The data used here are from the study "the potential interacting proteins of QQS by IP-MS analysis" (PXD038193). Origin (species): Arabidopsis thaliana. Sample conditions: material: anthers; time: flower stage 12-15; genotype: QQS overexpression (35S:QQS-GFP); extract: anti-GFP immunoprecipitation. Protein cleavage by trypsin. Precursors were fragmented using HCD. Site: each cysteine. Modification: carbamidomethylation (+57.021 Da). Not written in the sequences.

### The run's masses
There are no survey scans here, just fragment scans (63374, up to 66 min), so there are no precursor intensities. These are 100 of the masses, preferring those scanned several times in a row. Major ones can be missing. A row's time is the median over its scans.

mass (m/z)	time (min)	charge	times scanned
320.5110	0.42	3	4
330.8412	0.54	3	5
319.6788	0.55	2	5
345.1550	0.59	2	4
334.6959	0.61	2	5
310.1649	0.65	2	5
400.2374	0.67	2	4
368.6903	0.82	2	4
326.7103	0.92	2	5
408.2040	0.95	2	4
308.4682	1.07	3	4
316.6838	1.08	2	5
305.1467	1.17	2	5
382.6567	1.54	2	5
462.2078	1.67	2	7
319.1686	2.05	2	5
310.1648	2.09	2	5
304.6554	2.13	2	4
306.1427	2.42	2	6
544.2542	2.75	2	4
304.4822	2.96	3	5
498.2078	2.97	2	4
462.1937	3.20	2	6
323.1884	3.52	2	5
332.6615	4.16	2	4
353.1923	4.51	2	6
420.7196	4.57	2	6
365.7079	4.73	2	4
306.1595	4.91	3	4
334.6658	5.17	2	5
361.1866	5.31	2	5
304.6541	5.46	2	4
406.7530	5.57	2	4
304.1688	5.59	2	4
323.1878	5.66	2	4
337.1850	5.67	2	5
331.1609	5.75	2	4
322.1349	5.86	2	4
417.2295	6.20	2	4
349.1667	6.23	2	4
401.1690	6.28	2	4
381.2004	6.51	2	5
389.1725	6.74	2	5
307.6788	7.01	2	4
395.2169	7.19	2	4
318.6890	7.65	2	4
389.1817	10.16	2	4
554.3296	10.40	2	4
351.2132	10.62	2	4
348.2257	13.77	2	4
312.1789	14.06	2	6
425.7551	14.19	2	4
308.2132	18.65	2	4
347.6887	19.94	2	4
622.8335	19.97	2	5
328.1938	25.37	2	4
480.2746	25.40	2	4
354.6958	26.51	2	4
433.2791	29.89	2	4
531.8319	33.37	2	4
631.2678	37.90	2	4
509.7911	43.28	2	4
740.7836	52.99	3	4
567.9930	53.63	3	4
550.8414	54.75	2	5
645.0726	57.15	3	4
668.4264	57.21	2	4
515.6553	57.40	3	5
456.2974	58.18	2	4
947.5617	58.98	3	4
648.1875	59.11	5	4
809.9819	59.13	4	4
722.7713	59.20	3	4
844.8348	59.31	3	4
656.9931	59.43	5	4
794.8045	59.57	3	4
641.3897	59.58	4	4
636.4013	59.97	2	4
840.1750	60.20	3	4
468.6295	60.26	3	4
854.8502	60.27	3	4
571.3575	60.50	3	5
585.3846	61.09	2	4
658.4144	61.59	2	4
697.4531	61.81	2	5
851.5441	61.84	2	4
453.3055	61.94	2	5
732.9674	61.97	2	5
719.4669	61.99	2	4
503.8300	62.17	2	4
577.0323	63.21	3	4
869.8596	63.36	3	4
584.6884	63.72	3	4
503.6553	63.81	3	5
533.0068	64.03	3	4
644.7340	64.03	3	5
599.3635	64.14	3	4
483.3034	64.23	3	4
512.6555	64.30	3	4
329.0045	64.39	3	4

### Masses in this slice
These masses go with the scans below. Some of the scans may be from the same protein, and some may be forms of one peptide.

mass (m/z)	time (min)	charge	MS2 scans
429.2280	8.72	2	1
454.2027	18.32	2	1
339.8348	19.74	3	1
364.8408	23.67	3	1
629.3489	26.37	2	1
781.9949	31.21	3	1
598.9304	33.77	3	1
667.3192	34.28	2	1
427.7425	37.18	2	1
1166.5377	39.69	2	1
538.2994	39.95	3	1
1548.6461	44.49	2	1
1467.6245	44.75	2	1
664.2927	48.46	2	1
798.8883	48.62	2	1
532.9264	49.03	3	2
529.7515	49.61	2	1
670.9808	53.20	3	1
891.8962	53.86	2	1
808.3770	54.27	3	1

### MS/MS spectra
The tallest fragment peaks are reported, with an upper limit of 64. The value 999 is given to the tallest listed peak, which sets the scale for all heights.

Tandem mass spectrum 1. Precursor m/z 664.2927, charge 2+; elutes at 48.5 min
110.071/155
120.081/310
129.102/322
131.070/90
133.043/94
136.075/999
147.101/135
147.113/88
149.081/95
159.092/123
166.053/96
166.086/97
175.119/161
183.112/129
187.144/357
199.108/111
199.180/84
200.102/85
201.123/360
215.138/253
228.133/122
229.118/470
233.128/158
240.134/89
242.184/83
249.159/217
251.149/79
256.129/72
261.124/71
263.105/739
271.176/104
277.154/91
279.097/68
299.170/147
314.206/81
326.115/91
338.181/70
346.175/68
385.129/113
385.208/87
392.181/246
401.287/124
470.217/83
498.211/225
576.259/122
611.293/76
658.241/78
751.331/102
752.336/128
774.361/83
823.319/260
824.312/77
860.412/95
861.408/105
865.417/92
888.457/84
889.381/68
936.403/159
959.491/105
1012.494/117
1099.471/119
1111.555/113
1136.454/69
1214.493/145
Fragment ions:
mz,ion
166.086,y1
326.115,y2
576.259,y4
823.319,y6
936.403,y7
1099.471,y8
1214.493,y9
229.118,b2
392.181,b3
889.381,b7
201.123,a2
338.181,SHL internal
385.129,CSH internal
498.211,LCSH internal
110.071,immonium H
120.081,immonium F
133.043,immonium C(cam)
136.075,immonium Y
Interpretation: IDYLCSHLCF
Probability: 99%
Alternative assignments: n/a
From: Myrosinase 2 (TGG2, Q9C5C2) (or a close relative)

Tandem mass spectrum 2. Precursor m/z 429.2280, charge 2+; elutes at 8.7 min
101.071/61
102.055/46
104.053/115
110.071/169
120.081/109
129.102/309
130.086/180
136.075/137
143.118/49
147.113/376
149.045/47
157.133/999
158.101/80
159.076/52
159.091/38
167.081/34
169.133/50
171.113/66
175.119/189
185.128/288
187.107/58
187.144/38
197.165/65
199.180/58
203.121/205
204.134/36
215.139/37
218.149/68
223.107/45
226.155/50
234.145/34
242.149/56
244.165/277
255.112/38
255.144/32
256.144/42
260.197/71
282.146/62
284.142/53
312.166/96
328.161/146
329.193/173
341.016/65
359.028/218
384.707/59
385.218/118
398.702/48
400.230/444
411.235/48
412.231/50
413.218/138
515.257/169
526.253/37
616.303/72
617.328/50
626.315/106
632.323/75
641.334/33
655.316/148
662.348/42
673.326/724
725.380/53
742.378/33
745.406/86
Fragment ions:
mz,ion
175.119,y1
329.193,y3
400.230,y4
515.257,y5
616.303,y6
673.326,y7
185.128,b2
242.149,b3
626.315,b7
312.166,y3-17
655.316,y7-18
328.161,y7-18^2
384.707,y8-18^2
157.133,a2
143.118,LG-28 internal
159.076,GT internal
171.113,LG internal
Interpretation: ALGTDAPGR
Probability: 99%
Alternative assignments: n/a
From: Myrosinase 2 (TGG2, Q9C5C2) (or a close relative)

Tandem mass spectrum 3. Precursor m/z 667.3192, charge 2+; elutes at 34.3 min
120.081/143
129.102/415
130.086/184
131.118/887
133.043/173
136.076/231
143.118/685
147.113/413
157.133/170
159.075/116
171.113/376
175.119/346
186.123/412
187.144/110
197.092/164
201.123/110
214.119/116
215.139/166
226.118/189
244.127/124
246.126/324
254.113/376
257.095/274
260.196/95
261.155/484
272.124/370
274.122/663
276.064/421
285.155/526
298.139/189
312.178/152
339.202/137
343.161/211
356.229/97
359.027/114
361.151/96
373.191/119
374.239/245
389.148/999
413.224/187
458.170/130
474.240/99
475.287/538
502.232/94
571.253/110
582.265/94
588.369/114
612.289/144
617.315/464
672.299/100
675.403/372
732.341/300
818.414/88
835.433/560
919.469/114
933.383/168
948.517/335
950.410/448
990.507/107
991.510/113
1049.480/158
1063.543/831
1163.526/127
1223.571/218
Fragment ions:
mz,ion
175.119,y1
312.178,y2
413.224,y3
617.315,y5
732.341,y6
950.410,y7
1049.480,y8
1163.526,y9
582.265,y9^2
171.113,b2
285.155,b3
933.383,y7-17
571.253,b10-18^2
143.118,a2
120.081,immonium F
Interpretation: GLNVW[Dioxidation]DGFTHR
Probability: 90%
Alternative assignments: n/a
From: Myrosinase 2 (TGG2, Q9C5C2) (or a close relative)

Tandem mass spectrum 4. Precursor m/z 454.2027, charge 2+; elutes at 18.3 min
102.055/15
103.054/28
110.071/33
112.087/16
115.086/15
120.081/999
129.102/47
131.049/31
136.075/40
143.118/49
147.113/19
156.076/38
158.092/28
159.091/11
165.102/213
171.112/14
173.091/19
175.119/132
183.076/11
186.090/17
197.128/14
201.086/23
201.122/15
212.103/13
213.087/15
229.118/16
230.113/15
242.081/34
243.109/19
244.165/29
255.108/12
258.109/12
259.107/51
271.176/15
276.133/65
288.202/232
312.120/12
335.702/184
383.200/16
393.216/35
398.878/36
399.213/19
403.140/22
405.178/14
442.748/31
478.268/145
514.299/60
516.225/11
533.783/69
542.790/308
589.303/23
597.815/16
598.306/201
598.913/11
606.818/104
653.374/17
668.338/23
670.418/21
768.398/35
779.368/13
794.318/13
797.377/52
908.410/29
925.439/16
Compared with scan 1, the neutral mass is about 420.18 Da lighter. Recurring here: scan 1's b2. Shifted by that mass: that scan's y4 to 156.076 (y1 here), y6 to 403.140 (y3 here), y7 to 516.225 (y4 here), y9 to 794.318 (y6 here).
Fragment ions:
mz,ion
156.076,y1
243.109,y2
403.140,y3
516.225,y4
794.318,y6
229.118,b2
201.122,a2
110.071,immonium H
136.075,immonium Y
Interpretation: IDYLCSH
Probability: 80%
Alternative assignments: another sequence or form, 20%
From: Myrosinase 2 (TGG2, Q9C5C2) (or a close relative), if the peptide is right

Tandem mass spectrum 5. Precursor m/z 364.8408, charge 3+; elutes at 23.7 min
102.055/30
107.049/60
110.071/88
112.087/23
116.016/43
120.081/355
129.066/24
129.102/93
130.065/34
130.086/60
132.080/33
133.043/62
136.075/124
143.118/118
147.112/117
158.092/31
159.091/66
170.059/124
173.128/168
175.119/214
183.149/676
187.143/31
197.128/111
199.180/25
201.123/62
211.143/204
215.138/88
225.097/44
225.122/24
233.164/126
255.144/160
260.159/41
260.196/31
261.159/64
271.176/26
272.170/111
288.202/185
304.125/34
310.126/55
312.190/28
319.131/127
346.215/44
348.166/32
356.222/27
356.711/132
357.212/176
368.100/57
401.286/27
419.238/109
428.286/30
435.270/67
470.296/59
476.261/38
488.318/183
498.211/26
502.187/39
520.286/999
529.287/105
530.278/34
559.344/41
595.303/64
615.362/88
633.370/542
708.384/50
Fragment ions:
mz,ion
175.119,y1
288.202,y2
435.270,y3
595.303,y4
708.384,y5
498.211,b4
158.092,y1-17
271.176,y2-17
133.043,a1
110.071,immonium H
112.087,immonium R-17
120.081,immonium F
Interpretation: CSHLCFLR
Probability: 90%
Alternative assignments: n/a
From: Myrosinase 2 (TGG2, Q9C5C2)

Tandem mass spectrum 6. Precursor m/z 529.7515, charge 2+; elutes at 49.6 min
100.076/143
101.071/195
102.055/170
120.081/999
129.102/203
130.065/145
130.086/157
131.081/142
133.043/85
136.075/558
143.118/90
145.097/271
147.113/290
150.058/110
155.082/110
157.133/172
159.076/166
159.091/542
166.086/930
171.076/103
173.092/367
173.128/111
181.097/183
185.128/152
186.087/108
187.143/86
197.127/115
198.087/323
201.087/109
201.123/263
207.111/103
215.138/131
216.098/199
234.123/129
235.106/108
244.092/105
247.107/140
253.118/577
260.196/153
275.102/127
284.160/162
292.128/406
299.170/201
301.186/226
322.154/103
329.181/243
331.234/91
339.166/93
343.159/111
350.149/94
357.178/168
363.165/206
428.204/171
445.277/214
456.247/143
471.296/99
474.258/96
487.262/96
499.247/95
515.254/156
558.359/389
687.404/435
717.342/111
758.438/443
Fragment ions:
mz,ion
166.086,y1
253.118,y2
159.076,b2
216.098,b3
329.181,b4
235.106,y2-18
363.165,y3-18
198.087,b3-18
131.081,a2
301.186,a4
101.071,immonium Q
120.081,immonium F
136.075,immonium Y
159.091,immonium W
Interpretation: ASGLWYQSF
Probability: 99%
Alternative assignments: n/a
From: Myrosinase 2 (TGG2, Q9C5C2)

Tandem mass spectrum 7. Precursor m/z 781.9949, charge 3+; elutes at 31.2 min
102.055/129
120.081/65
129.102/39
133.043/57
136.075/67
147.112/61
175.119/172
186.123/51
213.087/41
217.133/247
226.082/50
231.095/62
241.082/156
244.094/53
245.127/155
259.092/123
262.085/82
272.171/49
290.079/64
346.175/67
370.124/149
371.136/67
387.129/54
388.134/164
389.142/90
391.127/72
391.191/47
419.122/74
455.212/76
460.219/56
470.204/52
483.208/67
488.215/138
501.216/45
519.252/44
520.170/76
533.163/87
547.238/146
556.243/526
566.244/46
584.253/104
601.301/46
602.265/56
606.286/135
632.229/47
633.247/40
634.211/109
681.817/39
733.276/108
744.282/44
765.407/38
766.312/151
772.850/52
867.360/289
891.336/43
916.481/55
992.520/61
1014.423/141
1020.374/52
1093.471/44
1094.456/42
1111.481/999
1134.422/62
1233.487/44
Fragment ions:
mz,ion
175.119,y1
391.191,y3
519.252,y4
606.286,y5
766.312,y6
867.360,y7
1014.423,y8
1111.481,y9
556.243,y9^2
259.092,b2
388.134,b3
501.216,b4
602.265,b5
891.336,b7
1020.374,b8
1134.422,b9
1233.487,b10
1093.471,y9-18
1094.456,y9-17
547.238,y9-18^2
241.082,b2-18
370.124,b3-18
483.208,b4-18
584.253,b5-18
744.282,b6-18
102.055,a1
231.095,a2
217.133,PF-28 internal
226.082,EN-18 internal
244.094,EN internal
245.127,PF internal
262.085,TC internal
290.079,CE internal
346.175,PFT internal
391.127,TCE internal
419.122,CEE internal
520.170,TCEE internal
533.163,CEEN internal
120.081,immonium F
133.043,immonium C(cam)
Interpretation: EEEITCEENVPFTCSQTDR
Probability: 99%
Alternative assignments: n/a
From: Myrosinase 2 (TGG2, Q9C5C2)

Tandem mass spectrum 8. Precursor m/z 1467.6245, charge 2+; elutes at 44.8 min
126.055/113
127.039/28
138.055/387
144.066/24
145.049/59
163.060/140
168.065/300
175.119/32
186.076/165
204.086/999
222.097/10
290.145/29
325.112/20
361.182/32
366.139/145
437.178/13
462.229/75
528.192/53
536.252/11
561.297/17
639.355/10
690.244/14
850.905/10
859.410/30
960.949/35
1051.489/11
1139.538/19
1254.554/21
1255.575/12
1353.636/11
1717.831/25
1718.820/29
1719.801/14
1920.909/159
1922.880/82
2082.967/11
Fragment ions:
mz,ion
175.119,y1
290.145,y2
361.182,y3
462.229,y4
561.297,y5
138.055,ox HexNAc fragment
144.066,ox HexNAc fragment
168.065,ox HexNAc-2H2O
186.076,ox HexNAc-H2O
204.086,ox HexNAc
366.139,ox HexHexNAc
528.192,ox Hex2HexNAc
859.410,Y0^2
960.949,Y1^2
1920.909,Y1
Interpretation: FGLSYVDFNN[Glycan:HexNAc2Hex5]VTADR
Probability: 90%
Alternative assignments: n/a
From: Myrosinase 2 (TGG2, Q9C5C2)

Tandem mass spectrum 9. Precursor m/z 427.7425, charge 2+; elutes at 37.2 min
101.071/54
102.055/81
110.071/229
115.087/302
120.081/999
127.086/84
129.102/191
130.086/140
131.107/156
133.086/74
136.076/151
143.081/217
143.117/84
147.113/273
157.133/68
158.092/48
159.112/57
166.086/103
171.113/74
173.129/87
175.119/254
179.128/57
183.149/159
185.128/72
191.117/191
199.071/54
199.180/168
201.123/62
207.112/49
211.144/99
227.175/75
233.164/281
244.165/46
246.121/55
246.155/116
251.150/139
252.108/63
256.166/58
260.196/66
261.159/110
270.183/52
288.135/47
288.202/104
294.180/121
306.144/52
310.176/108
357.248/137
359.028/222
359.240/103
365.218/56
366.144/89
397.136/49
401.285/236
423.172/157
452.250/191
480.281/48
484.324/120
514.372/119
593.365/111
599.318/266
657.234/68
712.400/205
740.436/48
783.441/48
Fragment ions:
mz,ion
147.113,y1
294.180,y2
365.218,y3
452.250,y4
599.318,y5
712.400,y6
783.441,y7
143.081,b2
256.166,b3
129.102,y1-18
130.086,y1-17
115.087,a2
288.135,FSA-18 internal
306.144,FSA internal
120.081,immonium F
Interpretation: AALFSAFK
Probability: 99%
Alternative assignments: n/a
From: Proteasome assembly chaperone 2 (At3g18940, A0A5S9XDH9)

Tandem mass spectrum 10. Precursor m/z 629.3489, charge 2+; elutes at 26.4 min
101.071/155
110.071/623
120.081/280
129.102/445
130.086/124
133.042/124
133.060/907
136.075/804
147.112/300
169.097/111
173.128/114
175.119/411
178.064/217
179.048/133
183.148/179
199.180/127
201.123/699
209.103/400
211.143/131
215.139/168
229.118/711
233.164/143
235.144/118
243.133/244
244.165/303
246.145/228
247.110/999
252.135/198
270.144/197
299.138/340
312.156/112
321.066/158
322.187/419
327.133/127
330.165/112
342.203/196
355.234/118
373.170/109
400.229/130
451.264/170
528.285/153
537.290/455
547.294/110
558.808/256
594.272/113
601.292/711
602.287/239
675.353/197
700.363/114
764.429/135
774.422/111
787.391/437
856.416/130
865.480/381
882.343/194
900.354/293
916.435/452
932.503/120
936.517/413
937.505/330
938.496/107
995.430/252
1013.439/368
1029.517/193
Fragment ions:
mz,ion
175.119,y1
451.264,y3
764.429,y6
865.480,y7
936.517,y8
537.290,y9^2
322.187,b3
528.285,y9-18^2
110.071,immonium H
136.075,immonium Y
Interpretation: LAHATVVDLYR
Probability: 99%
Alternative assignments: n/a
From: Myrosinase 2 (TGG2, Q9C5C2)

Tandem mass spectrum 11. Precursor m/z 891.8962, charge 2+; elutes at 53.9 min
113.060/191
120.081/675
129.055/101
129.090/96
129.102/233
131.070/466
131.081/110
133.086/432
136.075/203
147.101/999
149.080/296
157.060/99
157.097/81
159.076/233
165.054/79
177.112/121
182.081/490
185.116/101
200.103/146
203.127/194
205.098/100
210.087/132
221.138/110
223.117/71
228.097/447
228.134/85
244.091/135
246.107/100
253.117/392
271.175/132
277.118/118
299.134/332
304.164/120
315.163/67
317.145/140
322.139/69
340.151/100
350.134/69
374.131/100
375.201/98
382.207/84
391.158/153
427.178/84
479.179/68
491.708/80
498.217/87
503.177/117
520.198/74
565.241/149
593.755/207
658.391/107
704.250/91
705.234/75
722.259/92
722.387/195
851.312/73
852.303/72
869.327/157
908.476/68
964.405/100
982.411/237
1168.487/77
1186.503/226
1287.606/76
Fragment ions:
mz,ion
182.081,y1
253.117,y2
340.151,y3
427.178,y4
498.217,y5
244.091,b2
391.158,b3
520.198,b4
722.259,b6
869.327,b7
982.411,b8
1186.503,b10
322.139,y3-18
374.131,b3-17
503.177,b4-17
704.250,b6-18
705.234,b6-17
851.312,b7-18
852.303,b7-17
964.405,b8-18
1168.487,b10-18
228.097,ASS-18 internal
228.134,GVA internal
246.107,ASS internal
304.164,FGV internal
315.163,GVAS internal
317.145,ASSA internal
350.134,SDF internal
375.201,FGVA internal
120.081,immonium F
136.075,immonium Y
Interpretation: QDFESDFIFGVASSAY
Probability: 99%
Alternative assignments: n/a
From: Myrosinase 2 (TGG2, Q9C5C2)

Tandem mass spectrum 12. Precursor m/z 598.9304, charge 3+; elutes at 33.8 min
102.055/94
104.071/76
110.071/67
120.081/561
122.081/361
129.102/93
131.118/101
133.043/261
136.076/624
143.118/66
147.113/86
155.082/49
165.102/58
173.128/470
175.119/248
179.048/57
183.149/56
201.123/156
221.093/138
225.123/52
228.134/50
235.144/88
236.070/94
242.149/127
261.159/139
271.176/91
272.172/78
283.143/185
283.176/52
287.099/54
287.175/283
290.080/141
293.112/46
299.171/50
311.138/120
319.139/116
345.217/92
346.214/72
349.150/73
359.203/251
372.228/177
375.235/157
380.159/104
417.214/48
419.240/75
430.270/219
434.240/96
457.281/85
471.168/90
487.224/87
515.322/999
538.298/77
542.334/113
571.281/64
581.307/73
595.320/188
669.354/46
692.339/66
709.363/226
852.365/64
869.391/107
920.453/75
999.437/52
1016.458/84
Fragment ions:
mz,ion
175.119,y1
375.235,y3
538.298,y4
595.320,y5
709.363,y6
869.391,y7
1016.458,y8
201.123,b2
692.339,y6-17
852.365,y7-17
999.437,y8-17
173.128,a2
287.099,GDN internal
102.055,immonium E
120.081,immonium F
133.043,immonium C(cam)
136.076,immonium Y
Interpretation: SLGDNYEFCNGYTVR
Probability: 99%
Alternative assignments: n/a
From: Myrosinase 2 (TGG2, Q9C5C2)

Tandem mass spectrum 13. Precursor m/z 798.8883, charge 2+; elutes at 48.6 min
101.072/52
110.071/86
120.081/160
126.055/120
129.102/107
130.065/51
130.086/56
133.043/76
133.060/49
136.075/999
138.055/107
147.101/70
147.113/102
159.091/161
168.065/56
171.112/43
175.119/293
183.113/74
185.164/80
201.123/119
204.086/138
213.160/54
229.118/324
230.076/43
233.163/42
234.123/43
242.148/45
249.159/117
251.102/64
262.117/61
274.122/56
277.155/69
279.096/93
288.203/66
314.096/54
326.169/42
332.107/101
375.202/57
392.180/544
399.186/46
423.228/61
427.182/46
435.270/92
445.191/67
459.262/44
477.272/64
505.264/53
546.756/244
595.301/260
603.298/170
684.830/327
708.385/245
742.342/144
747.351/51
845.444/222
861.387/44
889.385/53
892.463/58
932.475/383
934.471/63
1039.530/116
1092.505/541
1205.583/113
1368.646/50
Compared with scan 1, this peptide measures about 269.19 Da heavier. The peaks in common include that scan's b2, b3 and b7. Moved by the same mass: that scan's y1 to 435.270 (y3 here), y2 to 595.301 (y4 here), y4 to 845.444 (y6 here), y6 to 1092.505 (y8 here), y7 to 1205.583 (y9 here).
Fragment ions:
mz,ion
175.119,y1
288.203,y2
435.270,y3
595.301,y4
708.385,y5
845.444,y6
423.228,y6^2
932.475,y7
1092.505,y8
546.756,y8^2
1205.583,y9
603.298,y9^2
1368.646,y10
684.830,y10^2
742.342,y11^2
229.118,b2
392.180,b3
505.264,b4
889.385,b7
201.123,a2
477.272,a4
861.387,a7
249.159,YL-28 internal
251.102,DY-28 internal
274.122,LC internal
277.155,YL internal
279.096,DY internal
110.071,immonium H
120.081,immonium F
133.043,immonium C(cam)
136.075,immonium Y
Interpretation: IDYLCSHLCFLR
Probability: 99%
Alternative assignments: n/a
From: Myrosinase 2 (TGG2, Q9C5C2)

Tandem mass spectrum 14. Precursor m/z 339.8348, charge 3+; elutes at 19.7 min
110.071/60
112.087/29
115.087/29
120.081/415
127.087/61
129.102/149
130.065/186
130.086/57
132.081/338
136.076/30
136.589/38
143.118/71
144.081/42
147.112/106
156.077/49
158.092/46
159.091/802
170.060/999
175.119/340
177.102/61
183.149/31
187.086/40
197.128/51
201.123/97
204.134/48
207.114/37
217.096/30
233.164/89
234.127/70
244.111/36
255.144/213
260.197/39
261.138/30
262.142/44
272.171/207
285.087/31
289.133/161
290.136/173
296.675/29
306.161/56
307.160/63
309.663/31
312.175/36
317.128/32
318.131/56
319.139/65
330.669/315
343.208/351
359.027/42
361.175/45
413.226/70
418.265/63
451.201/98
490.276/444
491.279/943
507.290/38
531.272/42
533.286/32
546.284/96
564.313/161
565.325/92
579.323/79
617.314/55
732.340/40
Fragment ions:
mz,ion
175.119,y1
312.175,y2
413.226,y3
207.114,y3^2
617.314,y5
732.340,y6
158.092,y1-17
451.201,y7-17^2
110.071,immonium H
112.087,immonium R-17
120.081,immonium F
159.091,immonium W
Interpretation: VWDGFTHR
Probability: 45%
Alternative assignments: another sequence or form, 55%
From: Myrosinase 2 (TGG2, Q9C5C2) (or a close relative), if the peptide is right

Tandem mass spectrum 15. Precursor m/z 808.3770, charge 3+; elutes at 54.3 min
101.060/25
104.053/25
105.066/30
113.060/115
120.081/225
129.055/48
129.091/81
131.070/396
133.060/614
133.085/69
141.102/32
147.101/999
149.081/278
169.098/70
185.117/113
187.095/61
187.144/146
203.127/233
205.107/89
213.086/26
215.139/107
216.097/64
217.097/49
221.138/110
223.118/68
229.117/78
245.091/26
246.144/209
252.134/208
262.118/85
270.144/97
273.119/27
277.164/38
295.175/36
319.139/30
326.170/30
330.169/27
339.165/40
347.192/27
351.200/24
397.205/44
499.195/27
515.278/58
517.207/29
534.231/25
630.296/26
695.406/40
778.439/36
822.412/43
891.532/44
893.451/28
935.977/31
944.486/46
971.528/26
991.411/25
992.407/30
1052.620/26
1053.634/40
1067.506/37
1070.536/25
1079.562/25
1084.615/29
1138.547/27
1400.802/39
Compared with scan 11, the neutral mass is about 640.33 Da heavier. Moved by the same mass: that scan's y1 to 822.412 (y7 here), y2 to 893.451 (y8 here), y4 to 1067.506 (y10 here), y5 to 1138.547 (y11 here).
Fragment ions:
mz,ion
822.412,y7
893.451,y8
1067.506,y10
1138.547,y11
216.097,a2
120.081,immonium F
Interpretation: QDFESDFIFGVASSAYQIEGGR
Probability: 60%
Alternative assignments: another sequence or form, 40%
From: Myrosinase 2 (TGG2, Q9C5C2), if the peptide is right

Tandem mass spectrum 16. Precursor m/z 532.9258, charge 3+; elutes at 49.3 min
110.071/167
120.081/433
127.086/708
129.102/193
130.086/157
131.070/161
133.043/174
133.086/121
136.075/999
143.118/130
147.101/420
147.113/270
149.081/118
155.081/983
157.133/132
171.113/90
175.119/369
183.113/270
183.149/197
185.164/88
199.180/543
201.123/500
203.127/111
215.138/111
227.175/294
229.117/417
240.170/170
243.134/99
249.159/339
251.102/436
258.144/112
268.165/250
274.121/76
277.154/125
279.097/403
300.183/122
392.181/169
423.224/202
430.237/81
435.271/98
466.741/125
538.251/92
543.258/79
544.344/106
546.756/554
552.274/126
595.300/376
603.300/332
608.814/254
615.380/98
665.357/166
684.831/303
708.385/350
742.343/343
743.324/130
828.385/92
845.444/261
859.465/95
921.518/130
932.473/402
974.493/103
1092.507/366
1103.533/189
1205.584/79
Same neutral mass as scan 13, at another charge. The peaks in common include scan 13's y6^2, y7, y8, y8^2, y9, y9^2, y10^2 and y11^2.
Fragment ions:
mz,ion
175.119,y1
435.271,y3
595.300,y4
708.385,y5
845.444,y6
423.224,y6^2
932.473,y7
466.741,y7^2
1092.507,y8
546.756,y8^2
1205.584,y9
603.300,y9^2
684.831,y10^2
742.343,y11^2
229.117,b2
392.181,b3
201.123,a2
249.159,YL-28 internal
251.102,DY-28 internal
274.121,LC internal
277.154,YL internal
279.097,DY internal
110.071,immonium H
120.081,immonium F
133.043,immonium C(cam)
136.075,immonium Y
Interpretation: IDYLCSHLCFLR
Probability: 99%
Alternative assignments: n/a
From: Myrosinase 2 (TGG2, Q9C5C2)

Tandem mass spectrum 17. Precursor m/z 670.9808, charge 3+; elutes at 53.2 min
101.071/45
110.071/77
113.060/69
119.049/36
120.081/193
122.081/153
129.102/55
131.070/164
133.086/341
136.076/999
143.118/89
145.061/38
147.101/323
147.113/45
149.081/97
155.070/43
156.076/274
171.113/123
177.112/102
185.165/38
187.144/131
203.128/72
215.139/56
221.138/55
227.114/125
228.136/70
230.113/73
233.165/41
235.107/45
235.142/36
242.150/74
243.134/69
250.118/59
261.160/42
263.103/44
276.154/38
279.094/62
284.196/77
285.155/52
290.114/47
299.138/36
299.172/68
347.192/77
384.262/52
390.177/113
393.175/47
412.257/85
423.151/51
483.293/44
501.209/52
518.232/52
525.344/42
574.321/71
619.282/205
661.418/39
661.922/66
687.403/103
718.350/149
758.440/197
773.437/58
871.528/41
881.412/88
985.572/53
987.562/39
Fragment ions:
mz,ion
156.076,y1
227.114,y2
390.177,y3
518.232,y4
619.282,y5
718.350,y6
881.412,y7
145.061,b2
423.151,b4
501.209,y4-17
290.114,b3-18
284.196,LGL internal
285.155,GLN internal
393.175,TQY internal
101.071,immonium Q
110.071,immonium H
120.081,immonium F
136.076,immonium Y
Interpretation: GSYDFLGLNYYVTQYAH
Probability: 99%
Alternative assignments: n/a
From: Myrosinase 2 (TGG2, Q9C5C2)

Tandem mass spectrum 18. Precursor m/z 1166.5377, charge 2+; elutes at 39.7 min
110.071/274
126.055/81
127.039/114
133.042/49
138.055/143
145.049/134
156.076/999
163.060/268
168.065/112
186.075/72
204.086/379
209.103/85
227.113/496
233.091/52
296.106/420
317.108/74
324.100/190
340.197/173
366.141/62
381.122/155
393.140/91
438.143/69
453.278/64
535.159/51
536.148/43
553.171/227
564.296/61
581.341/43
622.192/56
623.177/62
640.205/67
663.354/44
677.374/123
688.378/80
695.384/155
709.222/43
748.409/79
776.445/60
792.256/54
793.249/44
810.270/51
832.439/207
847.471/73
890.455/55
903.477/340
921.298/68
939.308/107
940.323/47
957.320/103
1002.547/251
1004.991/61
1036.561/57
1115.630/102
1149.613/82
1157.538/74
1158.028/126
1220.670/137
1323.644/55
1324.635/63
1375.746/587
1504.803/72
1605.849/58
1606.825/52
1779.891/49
Fragment ions:
mz,ion
156.076,y1
227.113,y2
340.197,y3
453.278,y4
581.341,y5
695.384,y6
832.439,y7
903.477,y8
1002.547,y9
1115.630,y10
1375.746,y12
688.378,y12^2
1504.803,y13
1605.849,y14
1779.891,y16
890.455,y16^2
1004.991,y19^2
324.100,b2
381.122,b3
438.143,b4
553.171,b5
640.205,b6
957.320,b9
209.103,y2-18
535.159,b5-18
622.192,b6-18
709.222,b7-18
810.270,b8-18
939.308,b9-18
133.042,a1
296.106,a2
1157.538,prec-18^2
1158.028,prec-17^2
317.108,GGDS internal
393.140,YGGD internal
110.071,immonium H
Interpretation: CYGGDSSTEPYIVAHNQLLAH
Probability: 99%
Alternative assignments: n/a
From: Myrosinase 2 (TGG2, Q9C5C2)

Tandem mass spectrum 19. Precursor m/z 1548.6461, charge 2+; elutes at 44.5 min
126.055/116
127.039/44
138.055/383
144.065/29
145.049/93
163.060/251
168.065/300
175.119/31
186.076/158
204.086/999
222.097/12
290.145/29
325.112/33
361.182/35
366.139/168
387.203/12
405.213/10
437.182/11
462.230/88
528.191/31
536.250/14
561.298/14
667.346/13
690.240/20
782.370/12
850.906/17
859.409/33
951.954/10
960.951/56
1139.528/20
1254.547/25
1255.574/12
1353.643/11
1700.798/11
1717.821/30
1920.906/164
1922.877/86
Fragment ions:
mz,ion
175.119,y1
290.145,y2
361.182,y3
462.230,y4
561.298,y5
405.213,b4
667.346,b6
782.370,b7
387.203,b4-18
138.055,ox HexNAc fragment
144.065,ox HexNAc fragment
168.065,ox HexNAc-2H2O
186.076,ox HexNAc-H2O
204.086,ox HexNAc
366.139,ox HexHexNAc
528.191,ox Hex2HexNAc
859.409,Y0^2
960.951,Y1^2
1717.821,Y0
1920.906,Y1
Interpretation: FGLSYVDFNN[Glycan:HexNAc2Hex6]VTADR
Probability: 90%
Alternative assignments: n/a
From: Myrosinase 2 (TGG2, Q9C5C2)

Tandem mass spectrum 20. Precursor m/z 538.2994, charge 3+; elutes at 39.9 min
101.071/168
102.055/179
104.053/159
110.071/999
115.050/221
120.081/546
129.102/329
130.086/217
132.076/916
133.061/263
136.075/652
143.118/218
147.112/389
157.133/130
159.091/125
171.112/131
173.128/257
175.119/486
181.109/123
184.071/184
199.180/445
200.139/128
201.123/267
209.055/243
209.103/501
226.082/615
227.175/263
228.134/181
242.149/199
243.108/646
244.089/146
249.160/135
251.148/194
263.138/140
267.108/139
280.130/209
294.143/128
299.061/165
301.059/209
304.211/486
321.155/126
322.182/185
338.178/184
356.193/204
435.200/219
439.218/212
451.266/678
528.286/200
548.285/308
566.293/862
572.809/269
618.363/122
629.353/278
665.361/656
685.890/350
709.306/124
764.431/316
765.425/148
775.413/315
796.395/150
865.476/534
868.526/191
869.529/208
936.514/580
Relative to scan 10, this peptide measures about 355.19 Da heavier. The peaks in common include scan 10's y1, y3, y6, y7 and y8.
Fragment ions:
mz,ion
175.119,y1
338.178,y2
451.266,y3
566.293,y4
665.361,y5
764.431,y6
865.476,y7
936.514,y8
572.809,y10^2
629.353,y11^2
685.890,y12^2
243.108,b2
356.193,b3
321.155,y2-17
548.285,y4-18
528.286,y9-18^2
226.082,b2-17
173.128,TV-28 internal
181.109,AH-28 internal
199.180,LL-28 internal
201.123,TV internal
209.103,AH internal
227.175,LL internal
242.149,QL internal
101.071,immonium Q
110.071,immonium H
136.075,immonium Y
Interpretation: NQLLAHATVVDLYR
Probability: 99%
Alternative assignments: n/a
From: Myrosinase 2 (TGG2, Q9C5C2)

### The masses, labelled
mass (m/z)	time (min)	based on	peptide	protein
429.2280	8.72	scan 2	ALGTDAPGR	TGG2 (or a close relative)
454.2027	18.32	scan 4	IDYLCSH (uncertain)	TGG2 (or a close relative), if the peptide is right
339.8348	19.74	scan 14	VWDGFTHR (only a guess)	TGG2 (or a close relative), if the peptide is right
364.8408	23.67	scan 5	CSHLCFLR	TGG2
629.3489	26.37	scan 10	LAHATVVDLYR	TGG2
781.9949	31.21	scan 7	EEEITCEENVPFTCSQTDR	TGG2
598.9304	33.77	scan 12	SLGDNYEFCNGYTVR	TGG2
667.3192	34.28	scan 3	GLNVW[Dioxidation]DGFTHR	TGG2 (or a close relative)
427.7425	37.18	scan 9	AALFSAFK	Proteasome assembly chaperone 2 (A0A5S9XDH9)
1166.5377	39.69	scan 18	CYGGDSSTEPYIVAHNQLLAH	TGG2
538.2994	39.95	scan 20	NQLLAHATVVDLYR	TGG2
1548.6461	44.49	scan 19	FGLSYVDFNN[Glycan:HexNAc2Hex6]VTADR	TGG2
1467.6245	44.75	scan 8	FGLSYVDFNN[Glycan:HexNAc2Hex5]VTADR	TGG2
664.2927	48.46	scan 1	IDYLCSHLCF	TGG2 (or a close relative)
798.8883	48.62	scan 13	IDYLCSHLCFLR	TGG2
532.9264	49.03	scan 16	IDYLCSHLCFLR	TGG2
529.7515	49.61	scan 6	ASGLWYQSF	TGG2
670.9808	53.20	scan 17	GSYDFLGLNYYVTQYAH	TGG2
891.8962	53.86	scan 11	QDFESDFIFGVASSAY	TGG2
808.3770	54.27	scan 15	QDFESDFIFGVASSAYQIEGGR (uncertain)	TGG2, if the peptide is right

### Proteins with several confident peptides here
- Scans 1, 2, 3, 5, 6, 7, 8, 10, 11, 12, 13, 16, 17, 18, 19 and 20: 14 peptides of Myrosinase 2 (TGG2, Q9C5C2). These scans cover residues 31-49, 53-68, 77-87, 227-235, 244-272, 349-365, 452-463, 480-509 and 513-521 of its 547 residues. 3 of the peptides could also come from a close relative. Scans 4, 14 and 15 may belong here too.